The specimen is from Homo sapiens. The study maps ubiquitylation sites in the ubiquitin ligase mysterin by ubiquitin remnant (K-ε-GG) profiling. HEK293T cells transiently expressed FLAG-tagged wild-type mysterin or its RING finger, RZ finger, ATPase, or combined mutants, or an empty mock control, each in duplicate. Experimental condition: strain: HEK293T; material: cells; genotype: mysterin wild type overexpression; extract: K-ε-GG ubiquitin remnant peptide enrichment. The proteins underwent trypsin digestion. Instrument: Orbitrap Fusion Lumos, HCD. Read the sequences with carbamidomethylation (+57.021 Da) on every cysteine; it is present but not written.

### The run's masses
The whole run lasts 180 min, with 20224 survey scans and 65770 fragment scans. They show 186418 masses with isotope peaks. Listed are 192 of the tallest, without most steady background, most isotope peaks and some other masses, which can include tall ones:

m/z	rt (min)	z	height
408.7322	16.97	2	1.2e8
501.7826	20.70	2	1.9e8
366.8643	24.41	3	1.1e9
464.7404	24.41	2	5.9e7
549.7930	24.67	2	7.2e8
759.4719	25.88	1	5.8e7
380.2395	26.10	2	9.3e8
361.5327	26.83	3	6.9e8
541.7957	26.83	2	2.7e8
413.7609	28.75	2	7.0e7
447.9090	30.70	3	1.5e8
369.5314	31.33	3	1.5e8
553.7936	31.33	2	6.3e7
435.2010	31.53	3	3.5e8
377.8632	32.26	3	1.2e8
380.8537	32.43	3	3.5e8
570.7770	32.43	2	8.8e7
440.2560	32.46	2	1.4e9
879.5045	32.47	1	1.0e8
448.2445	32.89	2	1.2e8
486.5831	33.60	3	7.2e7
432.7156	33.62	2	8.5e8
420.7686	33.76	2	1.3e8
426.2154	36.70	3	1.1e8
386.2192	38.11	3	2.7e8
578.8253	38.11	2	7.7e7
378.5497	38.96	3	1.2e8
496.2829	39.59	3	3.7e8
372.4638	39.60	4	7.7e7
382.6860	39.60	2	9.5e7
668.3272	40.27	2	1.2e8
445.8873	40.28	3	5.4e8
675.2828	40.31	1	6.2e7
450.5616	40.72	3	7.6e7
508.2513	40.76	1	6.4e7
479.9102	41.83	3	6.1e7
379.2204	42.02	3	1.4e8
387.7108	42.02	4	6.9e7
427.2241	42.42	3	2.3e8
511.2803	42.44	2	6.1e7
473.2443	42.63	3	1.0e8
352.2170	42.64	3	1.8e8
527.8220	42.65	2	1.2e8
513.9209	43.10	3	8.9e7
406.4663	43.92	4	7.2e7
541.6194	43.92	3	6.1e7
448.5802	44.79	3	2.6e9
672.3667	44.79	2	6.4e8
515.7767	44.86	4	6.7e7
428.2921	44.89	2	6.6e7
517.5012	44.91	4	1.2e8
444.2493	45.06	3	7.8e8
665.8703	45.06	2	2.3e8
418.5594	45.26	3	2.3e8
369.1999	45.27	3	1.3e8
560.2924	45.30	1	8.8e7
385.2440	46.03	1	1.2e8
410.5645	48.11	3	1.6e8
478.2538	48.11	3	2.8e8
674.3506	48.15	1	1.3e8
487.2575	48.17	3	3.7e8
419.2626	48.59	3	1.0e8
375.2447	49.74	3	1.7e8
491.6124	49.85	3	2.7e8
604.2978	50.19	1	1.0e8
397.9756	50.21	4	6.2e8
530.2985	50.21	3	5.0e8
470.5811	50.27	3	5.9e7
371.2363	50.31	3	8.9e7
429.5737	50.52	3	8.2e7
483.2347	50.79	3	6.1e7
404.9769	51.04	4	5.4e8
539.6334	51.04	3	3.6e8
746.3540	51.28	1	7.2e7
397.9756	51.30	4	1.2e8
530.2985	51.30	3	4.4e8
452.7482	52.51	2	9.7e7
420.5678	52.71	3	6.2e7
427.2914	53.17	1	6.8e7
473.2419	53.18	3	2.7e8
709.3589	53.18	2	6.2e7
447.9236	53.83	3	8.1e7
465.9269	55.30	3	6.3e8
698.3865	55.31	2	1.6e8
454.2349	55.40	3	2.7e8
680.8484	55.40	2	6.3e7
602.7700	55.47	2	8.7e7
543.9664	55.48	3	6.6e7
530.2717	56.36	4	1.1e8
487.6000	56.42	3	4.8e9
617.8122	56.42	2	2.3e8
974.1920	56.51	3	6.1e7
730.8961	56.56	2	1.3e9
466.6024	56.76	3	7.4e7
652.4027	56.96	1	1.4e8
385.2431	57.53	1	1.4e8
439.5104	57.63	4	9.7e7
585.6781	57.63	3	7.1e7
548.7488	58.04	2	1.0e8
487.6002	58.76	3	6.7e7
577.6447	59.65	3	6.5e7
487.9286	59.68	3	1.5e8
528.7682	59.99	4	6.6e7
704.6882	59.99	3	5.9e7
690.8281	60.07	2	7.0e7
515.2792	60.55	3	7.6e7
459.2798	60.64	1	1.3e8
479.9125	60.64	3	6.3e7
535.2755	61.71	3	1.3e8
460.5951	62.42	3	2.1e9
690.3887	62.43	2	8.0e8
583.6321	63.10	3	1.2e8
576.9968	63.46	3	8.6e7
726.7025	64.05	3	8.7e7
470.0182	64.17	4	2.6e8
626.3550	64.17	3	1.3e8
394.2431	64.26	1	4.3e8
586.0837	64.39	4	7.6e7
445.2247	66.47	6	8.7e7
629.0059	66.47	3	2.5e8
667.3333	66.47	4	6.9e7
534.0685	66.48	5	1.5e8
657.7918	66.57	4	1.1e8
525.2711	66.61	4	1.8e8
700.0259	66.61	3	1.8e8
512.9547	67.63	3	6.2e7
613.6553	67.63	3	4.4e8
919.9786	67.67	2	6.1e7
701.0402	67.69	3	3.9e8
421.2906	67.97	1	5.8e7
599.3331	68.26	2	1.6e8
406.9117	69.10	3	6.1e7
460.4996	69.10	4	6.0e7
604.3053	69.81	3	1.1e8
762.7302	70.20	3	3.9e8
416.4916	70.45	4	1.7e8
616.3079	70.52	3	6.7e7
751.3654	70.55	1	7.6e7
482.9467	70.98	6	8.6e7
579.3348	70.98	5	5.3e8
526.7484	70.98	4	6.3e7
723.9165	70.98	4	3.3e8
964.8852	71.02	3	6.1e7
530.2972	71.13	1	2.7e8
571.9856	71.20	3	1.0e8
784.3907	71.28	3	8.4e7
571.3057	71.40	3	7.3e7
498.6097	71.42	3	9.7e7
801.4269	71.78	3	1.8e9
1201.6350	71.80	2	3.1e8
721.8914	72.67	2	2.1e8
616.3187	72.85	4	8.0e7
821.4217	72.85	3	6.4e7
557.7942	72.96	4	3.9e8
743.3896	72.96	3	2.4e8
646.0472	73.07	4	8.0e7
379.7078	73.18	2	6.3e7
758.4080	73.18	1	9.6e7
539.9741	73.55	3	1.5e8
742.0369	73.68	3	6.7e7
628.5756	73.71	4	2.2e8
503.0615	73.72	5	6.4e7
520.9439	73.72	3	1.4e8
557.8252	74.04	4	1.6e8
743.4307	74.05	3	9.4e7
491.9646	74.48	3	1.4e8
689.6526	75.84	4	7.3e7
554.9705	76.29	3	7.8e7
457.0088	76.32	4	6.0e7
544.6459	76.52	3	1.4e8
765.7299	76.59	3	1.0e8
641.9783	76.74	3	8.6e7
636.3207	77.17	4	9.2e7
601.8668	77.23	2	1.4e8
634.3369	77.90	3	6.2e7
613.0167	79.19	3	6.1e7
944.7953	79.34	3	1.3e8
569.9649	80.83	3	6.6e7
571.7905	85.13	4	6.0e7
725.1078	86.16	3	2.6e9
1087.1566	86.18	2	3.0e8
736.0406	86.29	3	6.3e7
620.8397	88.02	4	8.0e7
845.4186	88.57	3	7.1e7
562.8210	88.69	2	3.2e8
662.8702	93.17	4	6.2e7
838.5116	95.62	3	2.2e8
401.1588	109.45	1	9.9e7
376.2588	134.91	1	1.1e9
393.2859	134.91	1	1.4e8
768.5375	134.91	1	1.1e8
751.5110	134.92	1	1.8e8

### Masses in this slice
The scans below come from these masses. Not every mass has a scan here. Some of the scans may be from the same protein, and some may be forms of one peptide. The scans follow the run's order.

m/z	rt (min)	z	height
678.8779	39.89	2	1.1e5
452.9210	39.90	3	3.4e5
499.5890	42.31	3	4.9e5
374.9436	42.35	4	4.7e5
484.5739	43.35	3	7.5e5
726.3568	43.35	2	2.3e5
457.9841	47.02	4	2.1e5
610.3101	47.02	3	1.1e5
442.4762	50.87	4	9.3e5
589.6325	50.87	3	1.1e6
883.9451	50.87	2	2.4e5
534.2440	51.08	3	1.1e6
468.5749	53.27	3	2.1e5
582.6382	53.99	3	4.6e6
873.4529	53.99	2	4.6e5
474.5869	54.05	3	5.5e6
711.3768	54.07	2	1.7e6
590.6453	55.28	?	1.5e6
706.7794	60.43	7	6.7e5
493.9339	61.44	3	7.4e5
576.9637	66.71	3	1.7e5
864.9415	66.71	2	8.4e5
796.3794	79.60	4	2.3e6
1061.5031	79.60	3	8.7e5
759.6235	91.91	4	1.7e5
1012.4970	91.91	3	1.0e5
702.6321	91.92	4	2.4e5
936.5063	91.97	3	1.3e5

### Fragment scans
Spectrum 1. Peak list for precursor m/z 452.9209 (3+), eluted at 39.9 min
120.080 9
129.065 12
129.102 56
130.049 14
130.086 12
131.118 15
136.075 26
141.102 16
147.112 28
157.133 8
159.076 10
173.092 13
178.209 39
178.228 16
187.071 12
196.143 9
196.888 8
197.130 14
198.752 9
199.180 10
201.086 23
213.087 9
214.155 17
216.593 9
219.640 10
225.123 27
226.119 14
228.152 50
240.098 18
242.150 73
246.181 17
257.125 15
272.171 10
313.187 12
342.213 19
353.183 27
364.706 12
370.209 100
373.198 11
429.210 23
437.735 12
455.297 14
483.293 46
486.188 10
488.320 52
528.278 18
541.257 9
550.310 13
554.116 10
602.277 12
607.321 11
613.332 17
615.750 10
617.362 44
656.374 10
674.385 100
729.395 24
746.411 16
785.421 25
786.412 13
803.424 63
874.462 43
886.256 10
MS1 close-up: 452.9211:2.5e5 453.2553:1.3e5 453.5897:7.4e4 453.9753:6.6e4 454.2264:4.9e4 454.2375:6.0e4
Peak labels:
147.112,y1 +K
246.181,y2 +V
488.320,y3 +K[+114.0429]
617.362,y4 +E
674.385,y5 +G
803.424,y6 +E
874.462,y7 +A
437.735,y7^2
242.150,b2 +IQ
370.209,b3 +Q
483.293,b4 +I
129.102,y1-H2O
130.086,y1-NH3
656.374,y5-H2O
785.421,y6-H2O
613.332,y10-H2O^2
225.123,b2-NH3
353.183,b3-NH3
214.155,a2
342.213,a3
455.297,a4
159.076,int(EG-CO)
173.092,int(AE-CO)
187.071,int(EG)
201.086,int(AE)
257.125,int(QQ)
313.187,int(QIA)
429.210,int(GEK[+114.0429])
528.278,int(GEK[+114.0429]V)
Call: IQQIAEGEK[+114.0429]VK (very strong)

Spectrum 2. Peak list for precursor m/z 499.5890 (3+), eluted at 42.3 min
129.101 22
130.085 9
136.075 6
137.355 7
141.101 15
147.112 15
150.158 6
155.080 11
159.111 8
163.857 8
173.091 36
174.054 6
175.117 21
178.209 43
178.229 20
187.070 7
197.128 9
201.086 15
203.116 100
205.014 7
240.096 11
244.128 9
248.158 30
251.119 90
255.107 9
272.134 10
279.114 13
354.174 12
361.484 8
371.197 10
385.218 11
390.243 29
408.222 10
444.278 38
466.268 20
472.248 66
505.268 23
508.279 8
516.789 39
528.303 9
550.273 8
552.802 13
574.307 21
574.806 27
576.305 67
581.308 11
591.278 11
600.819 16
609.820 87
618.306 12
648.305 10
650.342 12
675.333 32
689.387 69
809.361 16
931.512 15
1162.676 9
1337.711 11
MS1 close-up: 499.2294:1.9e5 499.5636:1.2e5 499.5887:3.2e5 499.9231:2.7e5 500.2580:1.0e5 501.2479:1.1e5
Peak labels:
175.117,y1 +R
390.243,y3 +SK
505.268,y4 +D
576.305,y5 +A
689.387,y6 +I
466.268,y7^2 +K[+114.0429]
516.789,y8^2 +T
574.307,y9^2 +D
609.820,y10^2 +A
675.333,y11^2 +M
279.114,b2 +FM
508.279,y8-NH3^2
600.819,y10-H2O^2
251.119,a2
187.070,int(AD)
574.806,y9^2 iso1
Call: FMADTK[+114.0429]IADSKR (very strong)

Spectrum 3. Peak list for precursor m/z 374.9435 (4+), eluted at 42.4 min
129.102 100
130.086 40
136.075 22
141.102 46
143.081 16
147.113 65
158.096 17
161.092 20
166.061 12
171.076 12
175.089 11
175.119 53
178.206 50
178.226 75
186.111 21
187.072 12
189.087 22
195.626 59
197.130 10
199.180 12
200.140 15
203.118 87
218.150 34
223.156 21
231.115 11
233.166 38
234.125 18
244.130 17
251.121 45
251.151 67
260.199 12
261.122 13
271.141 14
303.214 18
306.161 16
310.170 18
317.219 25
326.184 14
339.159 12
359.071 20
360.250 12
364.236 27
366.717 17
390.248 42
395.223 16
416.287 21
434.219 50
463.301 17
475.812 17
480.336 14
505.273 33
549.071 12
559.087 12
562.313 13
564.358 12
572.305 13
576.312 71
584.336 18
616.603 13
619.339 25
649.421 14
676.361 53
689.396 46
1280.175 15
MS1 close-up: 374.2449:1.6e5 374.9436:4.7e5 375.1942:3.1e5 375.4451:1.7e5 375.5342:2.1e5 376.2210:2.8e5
The same neutral mass as scan 2, in a different charge state and at about the same time. Shared peaks include scan 2's y1, y3, y4, y5 and y6.
Peak labels:
175.119,y1 +R
303.214,y2 +K
390.248,y3 +S
195.626,y3^2
505.273,y4 +D
576.312,y5 +A
689.396,y6 +I
251.121,a2
572.305,int(DTK[+114.0429]I)
Call: FMADTK[+114.0429]IADSKR (very strong)

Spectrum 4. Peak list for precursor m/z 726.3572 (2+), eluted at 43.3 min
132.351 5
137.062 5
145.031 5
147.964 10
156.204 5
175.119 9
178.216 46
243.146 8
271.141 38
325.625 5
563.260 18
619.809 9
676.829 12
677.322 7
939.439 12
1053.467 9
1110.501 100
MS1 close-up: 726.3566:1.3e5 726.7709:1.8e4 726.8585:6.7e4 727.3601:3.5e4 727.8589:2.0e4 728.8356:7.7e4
Peak labels:
175.119,y1 +R
563.260,y4 +CLD
939.439,y7 +NVY
1053.467,y8 +N
1110.501,y9 +G
676.829,y10^2 +K[+114.0429]
Call: VK[+114.0429]GNNVYCLDR (very strong)

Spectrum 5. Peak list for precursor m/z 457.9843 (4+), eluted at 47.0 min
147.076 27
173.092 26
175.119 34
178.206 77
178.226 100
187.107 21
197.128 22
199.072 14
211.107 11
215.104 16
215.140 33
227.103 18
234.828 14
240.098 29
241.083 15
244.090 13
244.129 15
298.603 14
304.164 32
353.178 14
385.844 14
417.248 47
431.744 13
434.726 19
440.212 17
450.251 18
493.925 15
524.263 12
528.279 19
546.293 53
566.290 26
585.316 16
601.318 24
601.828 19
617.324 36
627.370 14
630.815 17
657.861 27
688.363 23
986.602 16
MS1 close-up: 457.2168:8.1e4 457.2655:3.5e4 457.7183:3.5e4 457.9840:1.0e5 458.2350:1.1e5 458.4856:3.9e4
Peak labels:
175.119,y1 +R
304.164,y2 +E
417.248,y3 +L
546.293,y4 +E
617.324,y5 +A
688.363,y6 +A
601.318,y9^2 +DRK[+114.0429]
657.861,y10^2 +L
528.279,y4-H2O
240.098,b2-NH3
Call: QQEELDRK[+114.0429]AAELER (very strong)

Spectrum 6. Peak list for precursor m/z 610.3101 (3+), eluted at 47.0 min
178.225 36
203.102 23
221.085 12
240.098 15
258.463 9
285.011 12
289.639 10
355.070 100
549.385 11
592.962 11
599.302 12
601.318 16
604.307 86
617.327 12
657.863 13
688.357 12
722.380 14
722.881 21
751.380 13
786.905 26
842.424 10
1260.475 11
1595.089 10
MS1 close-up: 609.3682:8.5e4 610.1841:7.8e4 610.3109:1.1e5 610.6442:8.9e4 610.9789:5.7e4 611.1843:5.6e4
Same neutral mass as scan 5, at another charge and at about the same time. The peaks in common include that scan's y5, y6, y9^2 and y10^2.
Peak labels:
617.327,y5
688.357,y6 +A
601.318,y9^2 +DRK[+114.0429]
657.863,y10^2 +L
722.380,y11^2 +E
786.905,y12^2 +E
842.424,y13-NH3^2
240.098,b2-NH3
604.307,prec-H2O^3
722.881,y11^2 iso1
Call: QQEELDRK[+114.0429]AAELER (strong)

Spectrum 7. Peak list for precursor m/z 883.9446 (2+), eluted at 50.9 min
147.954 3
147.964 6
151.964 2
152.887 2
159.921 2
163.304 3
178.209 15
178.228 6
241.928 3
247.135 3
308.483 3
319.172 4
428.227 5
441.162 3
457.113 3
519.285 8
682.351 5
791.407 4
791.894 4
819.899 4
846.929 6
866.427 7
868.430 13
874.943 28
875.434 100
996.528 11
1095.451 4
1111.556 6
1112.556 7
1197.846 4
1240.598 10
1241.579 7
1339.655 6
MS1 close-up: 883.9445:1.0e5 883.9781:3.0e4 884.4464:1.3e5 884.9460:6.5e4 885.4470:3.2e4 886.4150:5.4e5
Peak labels:
319.172,y3 +SGR
519.285,y5 +SL
682.351,y6 +Y
868.430,y7 +W
996.528,y8 +K
1111.556,y9 +D
1240.598,y10 +E
1339.655,y11 +V
791.407,y12^2 +K[+114.0429]
819.899,y13^2 +G
428.227,b3 +QGK[+114.0429]
874.943,prec-H2O^2
875.434,prec-NH3^2
1112.556,y9 iso1
Call: QGK[+114.0429]VEDKWYSLSGR (very strong)

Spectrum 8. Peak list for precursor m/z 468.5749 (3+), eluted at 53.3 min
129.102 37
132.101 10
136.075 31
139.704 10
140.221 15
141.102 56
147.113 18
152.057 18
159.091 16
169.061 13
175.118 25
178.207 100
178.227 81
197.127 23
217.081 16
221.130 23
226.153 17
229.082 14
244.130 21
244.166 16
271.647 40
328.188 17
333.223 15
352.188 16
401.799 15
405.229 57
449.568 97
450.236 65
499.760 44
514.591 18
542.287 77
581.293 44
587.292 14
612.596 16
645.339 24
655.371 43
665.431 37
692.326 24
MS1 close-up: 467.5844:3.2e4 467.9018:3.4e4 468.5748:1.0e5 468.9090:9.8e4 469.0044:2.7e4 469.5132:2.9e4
Peak labels:
175.118,y1 +R
405.229,y3 +MV
542.287,y4 +H
271.647,y4^2
655.371,y5 +L
328.188,y5^2
499.760,y8^2 +DEV
581.293,y9^2 +Y
136.075,immonium Y
Call: K[+114.0429]YDEVLHMVR (very strong)

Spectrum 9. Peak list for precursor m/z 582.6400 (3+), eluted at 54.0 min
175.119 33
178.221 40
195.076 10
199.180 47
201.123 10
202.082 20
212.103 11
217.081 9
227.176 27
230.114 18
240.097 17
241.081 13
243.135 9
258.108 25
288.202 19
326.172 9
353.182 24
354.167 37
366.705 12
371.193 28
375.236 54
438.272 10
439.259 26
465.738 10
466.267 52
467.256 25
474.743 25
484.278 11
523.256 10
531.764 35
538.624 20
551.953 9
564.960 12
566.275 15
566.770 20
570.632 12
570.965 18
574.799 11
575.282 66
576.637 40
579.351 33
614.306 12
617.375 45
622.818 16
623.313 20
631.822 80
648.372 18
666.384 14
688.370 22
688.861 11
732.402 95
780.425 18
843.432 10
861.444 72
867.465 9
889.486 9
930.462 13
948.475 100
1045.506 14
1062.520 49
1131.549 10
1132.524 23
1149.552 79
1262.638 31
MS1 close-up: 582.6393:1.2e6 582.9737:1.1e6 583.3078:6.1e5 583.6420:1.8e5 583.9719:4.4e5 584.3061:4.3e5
Peak labels:
175.119,y1 +R
288.202,y2 +I
375.236,y3 +S
617.375,y4 +K[+114.0429]
732.402,y5 +D
366.705,y5^2
861.444,y6 +E
948.475,y7 +S
474.743,y7^2
1062.520,y8 +N
531.764,y8^2
1149.552,y9 +S
575.282,y9^2
1262.638,y10 +L
631.822,y10^2
688.370,y11^2 +I
258.108,b2 +QE
371.193,b3 +L
484.278,b4 +I
843.432,y6-H2O
930.462,y7-H2O
465.738,y7-H2O^2
1131.549,y9-H2O
1132.524,y9-NH3
566.275,y9-H2O^2
566.770,y9-NH3^2
622.818,y10-H2O^2
623.313,y10-NH3^2
240.097,b2-H2O
241.081,b2-NH3
353.182,b3-H2O
354.167,b3-NH3
466.267,b4-H2O
467.256,b4-NH3
579.351,b5-H2O
666.384,b6-H2O
780.425,b7-H2O
867.465,b8-H2O
230.114,a2
576.637,prec-H2O^3
199.180,int(LI-CO)
201.123,int(LS)
202.082,int(SN)
217.081,int(SE)
227.176,int(LI)
243.135,int(EL)
Call: QELILSNSEDK[+114.0429]SIR (very strong)

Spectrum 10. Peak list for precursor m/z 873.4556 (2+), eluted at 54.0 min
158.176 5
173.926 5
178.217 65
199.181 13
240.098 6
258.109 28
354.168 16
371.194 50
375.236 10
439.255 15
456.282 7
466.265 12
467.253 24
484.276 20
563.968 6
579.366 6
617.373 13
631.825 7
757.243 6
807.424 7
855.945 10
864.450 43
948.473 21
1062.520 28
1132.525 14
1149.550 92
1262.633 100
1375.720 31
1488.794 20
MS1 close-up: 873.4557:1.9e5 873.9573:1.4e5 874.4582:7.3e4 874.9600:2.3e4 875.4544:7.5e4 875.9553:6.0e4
Same neutral mass as scan 9, in a different charge state and at about the same time. Shared peaks include scan 9's b4, y3, y4, y7, y8, y9, y10 and y10^2.
Peak labels:
375.236,y3 +SIR
617.373,y4 +K[+114.0429]
948.473,y7 +SED
1062.520,y8 +N
1149.550,y9 +S
1262.633,y10 +L
631.825,y10^2
1375.720,y11 +I
1488.794,y12 +L
258.109,b2 +QE
371.194,b3 +L
484.276,b4 +I
1132.525,y9-NH3
240.098,b2-H2O
354.168,b3-NH3
466.265,b4-H2O
467.253,b4-NH3
456.282,a4
864.450,prec-H2O^2
Call: QELILSNSEDK[+114.0429]SIR (very strong)

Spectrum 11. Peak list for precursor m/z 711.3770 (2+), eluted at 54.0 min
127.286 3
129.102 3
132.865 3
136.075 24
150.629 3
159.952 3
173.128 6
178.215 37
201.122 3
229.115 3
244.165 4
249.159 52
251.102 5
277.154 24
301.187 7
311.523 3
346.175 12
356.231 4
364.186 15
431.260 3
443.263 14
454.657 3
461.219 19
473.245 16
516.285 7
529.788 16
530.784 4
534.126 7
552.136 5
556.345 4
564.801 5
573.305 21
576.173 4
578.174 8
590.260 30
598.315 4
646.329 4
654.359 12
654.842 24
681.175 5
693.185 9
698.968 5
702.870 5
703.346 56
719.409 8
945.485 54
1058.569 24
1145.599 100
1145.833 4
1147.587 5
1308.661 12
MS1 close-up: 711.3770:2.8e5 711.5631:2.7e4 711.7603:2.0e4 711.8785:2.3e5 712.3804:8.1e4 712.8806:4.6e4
Peak labels:
244.165,y2 +PK
301.187,y3 +G
461.219,y4 +C
590.260,y5 +E
703.346,y6 +I
945.485,y7 +K[+114.0429]
473.245,y7^2
1058.569,y8 +L
529.788,y8^2
1145.599,y9 +S
573.305,y9^2
1308.661,y10 +Y
654.842,y10^2
277.154,b2 +IY
364.186,b3 +S
719.409,b5 +LK[+114.0429]
129.102,y1-H2O
646.329,y10-NH3^2
346.175,b3-H2O
249.159,a2
702.870,prec-NH3^2
173.128,int(SL-CO)
201.122,int(SL)
251.102,int(YS)
356.231,int(LK[+114.0429])
443.263,int(SLK[+114.0429])
556.345,int(SLK[+114.0429]I)
136.075,immonium Y
Call: IYSLK[+114.0429]IECGPK (very strong)

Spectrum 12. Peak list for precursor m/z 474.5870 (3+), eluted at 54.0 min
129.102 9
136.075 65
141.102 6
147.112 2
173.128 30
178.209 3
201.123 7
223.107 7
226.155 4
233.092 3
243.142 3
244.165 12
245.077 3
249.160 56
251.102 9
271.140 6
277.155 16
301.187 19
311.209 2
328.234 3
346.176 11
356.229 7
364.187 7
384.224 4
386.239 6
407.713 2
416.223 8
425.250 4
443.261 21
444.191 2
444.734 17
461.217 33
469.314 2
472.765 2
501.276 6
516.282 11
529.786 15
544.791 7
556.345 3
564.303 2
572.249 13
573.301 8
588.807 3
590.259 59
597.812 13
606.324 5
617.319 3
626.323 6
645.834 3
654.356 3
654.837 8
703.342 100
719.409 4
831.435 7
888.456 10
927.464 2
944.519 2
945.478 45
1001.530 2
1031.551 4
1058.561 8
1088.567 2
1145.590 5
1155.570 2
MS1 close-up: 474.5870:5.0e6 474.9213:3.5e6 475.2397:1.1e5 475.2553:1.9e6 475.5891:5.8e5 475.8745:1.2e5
The same neutral mass as scan 11, in a different charge state and at about the same time. The peaks in common include scan 11's y5, y6, y7, y8, y8^2, y9, y9^2 and y10^2.
Peak labels:
147.112,y1 +K
244.165,y2 +P
301.187,y3 +G
461.217,y4 +C
590.259,y5 +E
703.342,y6 +I
945.478,y7 +K[+114.0429]
1058.561,y8 +L
529.786,y8^2
1145.590,y9 +S
573.301,y9^2
654.837,y10^2 +Y
277.155,b2 +IY
364.187,b3 +S
719.409,b5 +LK[+114.0429]
129.102,y1-H2O
226.155,y2-H2O
444.191,y4-NH3
572.249,y5-H2O
927.464,y7-H2O
645.834,y10-H2O^2
346.176,b3-H2O
249.160,a2
173.128,int(SL-CO)
201.123,int(SL)
223.107,int(YS-CO)
233.092,int(YS-H2O)
251.102,int(YS)
328.234,int(LK[+114.0429]-CO)
356.229,int(LK[+114.0429])
425.250,int(SLK[+114.0429]-H2O)
443.261,int(SLK[+114.0429])
469.314,int(LK[+114.0429]I)
556.345,int(SLK[+114.0429]I)
606.324,int(YSLK[+114.0429])
136.075,immonium Y
Call: IYSLK[+114.0429]IECGPK (very strong)

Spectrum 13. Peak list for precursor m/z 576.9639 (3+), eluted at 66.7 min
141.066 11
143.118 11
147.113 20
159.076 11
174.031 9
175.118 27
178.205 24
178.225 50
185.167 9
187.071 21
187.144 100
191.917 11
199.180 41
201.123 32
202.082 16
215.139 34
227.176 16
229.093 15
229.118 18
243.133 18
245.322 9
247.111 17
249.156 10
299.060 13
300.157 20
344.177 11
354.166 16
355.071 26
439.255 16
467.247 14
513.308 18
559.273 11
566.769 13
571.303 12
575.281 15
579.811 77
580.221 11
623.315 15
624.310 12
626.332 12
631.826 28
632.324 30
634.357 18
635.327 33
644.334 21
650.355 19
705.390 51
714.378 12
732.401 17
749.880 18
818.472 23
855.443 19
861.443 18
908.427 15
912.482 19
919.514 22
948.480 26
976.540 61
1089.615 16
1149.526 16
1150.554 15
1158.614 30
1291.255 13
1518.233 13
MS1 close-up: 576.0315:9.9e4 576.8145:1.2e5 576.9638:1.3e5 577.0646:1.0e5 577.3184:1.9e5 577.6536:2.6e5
Against scan 10, the neutral mass is about 17.03 Da lighter. The peaks in common include scan 10's y7 and y10^2. Moved by the same mass: that scan's b3 to 354.166, b4 to 467.247.
Peak labels:
175.118,y1 +R
732.401,y5
861.443,y6 +E
948.480,y7 +S
575.281,y9^2 +SN
631.826,y10^2 +L
354.166,b3 +[-17.0265]-QEL
467.247,b4 +I
714.378,y5-H2O
566.769,y9-NH3^2
623.315,y10-NH3^2
439.255,a4
632.324,y10^2 iso1
Call: [-17.0265]-QELILSNSEDK[+114.0429]SIR (strong)

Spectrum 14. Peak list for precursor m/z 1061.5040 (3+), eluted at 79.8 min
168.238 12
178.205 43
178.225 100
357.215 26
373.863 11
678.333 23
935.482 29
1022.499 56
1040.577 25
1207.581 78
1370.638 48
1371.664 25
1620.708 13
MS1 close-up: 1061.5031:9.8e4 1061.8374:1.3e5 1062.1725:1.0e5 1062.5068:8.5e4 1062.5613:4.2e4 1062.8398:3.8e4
Peak labels:
678.333,y6
935.482,y9 +SGL
1022.499,y10 +S
1207.581,y12 +GQ
1370.638,y13 +Y
1620.708,y15 +SY
357.215,b3 +KVE
Call: KVEPWK[+114.0429]EQFFESYYGQSSGLSLEDSK (strong)

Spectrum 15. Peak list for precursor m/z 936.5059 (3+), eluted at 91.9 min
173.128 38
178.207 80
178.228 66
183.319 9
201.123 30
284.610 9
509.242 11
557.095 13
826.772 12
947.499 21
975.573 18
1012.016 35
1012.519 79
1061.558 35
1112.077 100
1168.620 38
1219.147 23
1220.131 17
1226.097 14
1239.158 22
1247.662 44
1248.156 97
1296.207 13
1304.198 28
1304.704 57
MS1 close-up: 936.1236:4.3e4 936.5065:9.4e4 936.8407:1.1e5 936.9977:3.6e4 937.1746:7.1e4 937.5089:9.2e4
Peak labels:
975.573,y7
947.499,y14^2
1012.016,y15^2 +E
1061.558,y16^2 +V
1112.077,y17^2 +T
1168.620,y18^2 +L
1219.147,y19^2 +T
1247.662,y20^2 +G
1304.198,y21^2 +L
201.123,b2 +SI
1239.158,y20-NH3^2
173.128,a2
1012.519,y15^2 iso1
1248.156,y20^2 iso1
1304.704,y21^2 iso1
Call: SILGTLTVEQIYQDRDQFAK[+114.0429]LVR (strong)

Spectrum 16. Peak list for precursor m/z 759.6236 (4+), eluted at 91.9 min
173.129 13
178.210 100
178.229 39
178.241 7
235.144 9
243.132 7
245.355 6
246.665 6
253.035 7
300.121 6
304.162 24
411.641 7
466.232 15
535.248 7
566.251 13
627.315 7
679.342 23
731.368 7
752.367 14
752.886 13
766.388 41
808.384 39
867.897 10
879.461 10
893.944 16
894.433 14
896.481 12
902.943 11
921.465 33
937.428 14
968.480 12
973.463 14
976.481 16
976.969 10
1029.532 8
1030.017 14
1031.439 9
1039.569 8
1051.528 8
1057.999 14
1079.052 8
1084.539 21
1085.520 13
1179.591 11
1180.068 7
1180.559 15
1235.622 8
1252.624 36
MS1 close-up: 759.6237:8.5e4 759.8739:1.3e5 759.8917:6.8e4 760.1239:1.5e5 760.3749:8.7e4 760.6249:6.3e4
Peak labels:
304.162,y2 +ER
566.251,y4 +FD
679.342,y5 +I
808.384,y6 +E
921.465,y7 +L
1084.539,y8 +Y
1252.624,b9
752.367,b12^2 +PPG
902.943,b15^2 +VDS
976.481,b16^2 +F
1057.999,b17^2 +Y
1235.622,b20^2 +LEI
893.944,b15-H2O^2
894.433,b15-NH3^2
466.232,int(PPGVD)
Call: WNK[+114.0429]VIHCTVPPGVDSFYLEIFDER (strong)

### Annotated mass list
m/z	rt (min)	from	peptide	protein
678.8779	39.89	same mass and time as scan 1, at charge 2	IQQIAEGEK[+114.0429]VK	FLOT2
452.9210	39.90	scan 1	IQQIAEGEK[+114.0429]VK	FLOT2
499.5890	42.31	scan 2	FMADTK[+114.0429]IADSKR	FLOT2
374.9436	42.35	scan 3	FMADTK[+114.0429]IADSKR	FLOT2
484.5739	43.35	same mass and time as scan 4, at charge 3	VK[+114.0429]GNNVYCLDR	COPA
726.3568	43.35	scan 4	VK[+114.0429]GNNVYCLDR	COPA
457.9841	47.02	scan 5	QQEELDRK[+114.0429]AAELER	SCAMP2
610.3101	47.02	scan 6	QQEELDRK[+114.0429]AAELER	SCAMP2
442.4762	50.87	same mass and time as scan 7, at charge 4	QGK[+114.0429]VEDKWYSLSGR	TOLLIP
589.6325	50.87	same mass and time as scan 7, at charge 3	QGK[+114.0429]VEDKWYSLSGR	TOLLIP
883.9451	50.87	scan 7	QGK[+114.0429]VEDKWYSLSGR	TOLLIP
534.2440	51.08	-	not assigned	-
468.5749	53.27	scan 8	K[+114.0429]YDEVLHMVR	COPA
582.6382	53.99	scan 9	QELILSNSEDK[+114.0429]SIR	COPA
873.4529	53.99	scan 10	QELILSNSEDK[+114.0429]SIR	COPA
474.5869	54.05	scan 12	IYSLK[+114.0429]IECGPK	UBE2V1
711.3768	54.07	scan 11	IYSLK[+114.0429]IECGPK	UBE2V1
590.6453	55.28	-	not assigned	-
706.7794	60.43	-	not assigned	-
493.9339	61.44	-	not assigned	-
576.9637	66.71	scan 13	[-17.0265]-QELILSNSEDK[+114.0429]SIR	COPA
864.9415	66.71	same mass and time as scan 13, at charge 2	[-17.0265]-QELILSNSEDK[+114.0429]SIR	COPA
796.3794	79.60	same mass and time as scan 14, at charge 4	KVEPWK[+114.0429]EQFFESYYGQSSGLSLEDSK	ASXL2
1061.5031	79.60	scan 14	KVEPWK[+114.0429]EQFFESYYGQSSGLSLEDSK	ASXL2
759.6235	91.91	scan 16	WNK[+114.0429]VIHCTVPPGVDSFYLEIFDER	TOLLIP
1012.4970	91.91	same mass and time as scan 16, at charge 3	WNK[+114.0429]VIHCTVPPGVDSFYLEIFDER	TOLLIP
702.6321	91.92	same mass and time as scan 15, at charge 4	SILGTLTVEQIYQDRDQFAK[+114.0429]LVR	FLOT2
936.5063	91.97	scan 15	SILGTLTVEQIYQDRDQFAK[+114.0429]LVR	FLOT2

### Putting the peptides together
- Scans 1, 2, 3 and 15: 3 peptides of Flotillin-2 (FLOT2, Q14254). These scans cover residues 113-135, 206-217 and 297-307 of its 428 residues.
- Scans 4, 8, 9, 10 and 13: 3 peptides of Coatomer subunit alpha (COPA, P53621). These scans cover residues 261-274, 573-583 and 607-616 of its 1224 residues.
- Scans 7 and 16: 2 peptides of Toll-interacting protein (TOLLIP, Q9H0E2). These scans cover residues 100-123 and 144-157 of its 274 residues.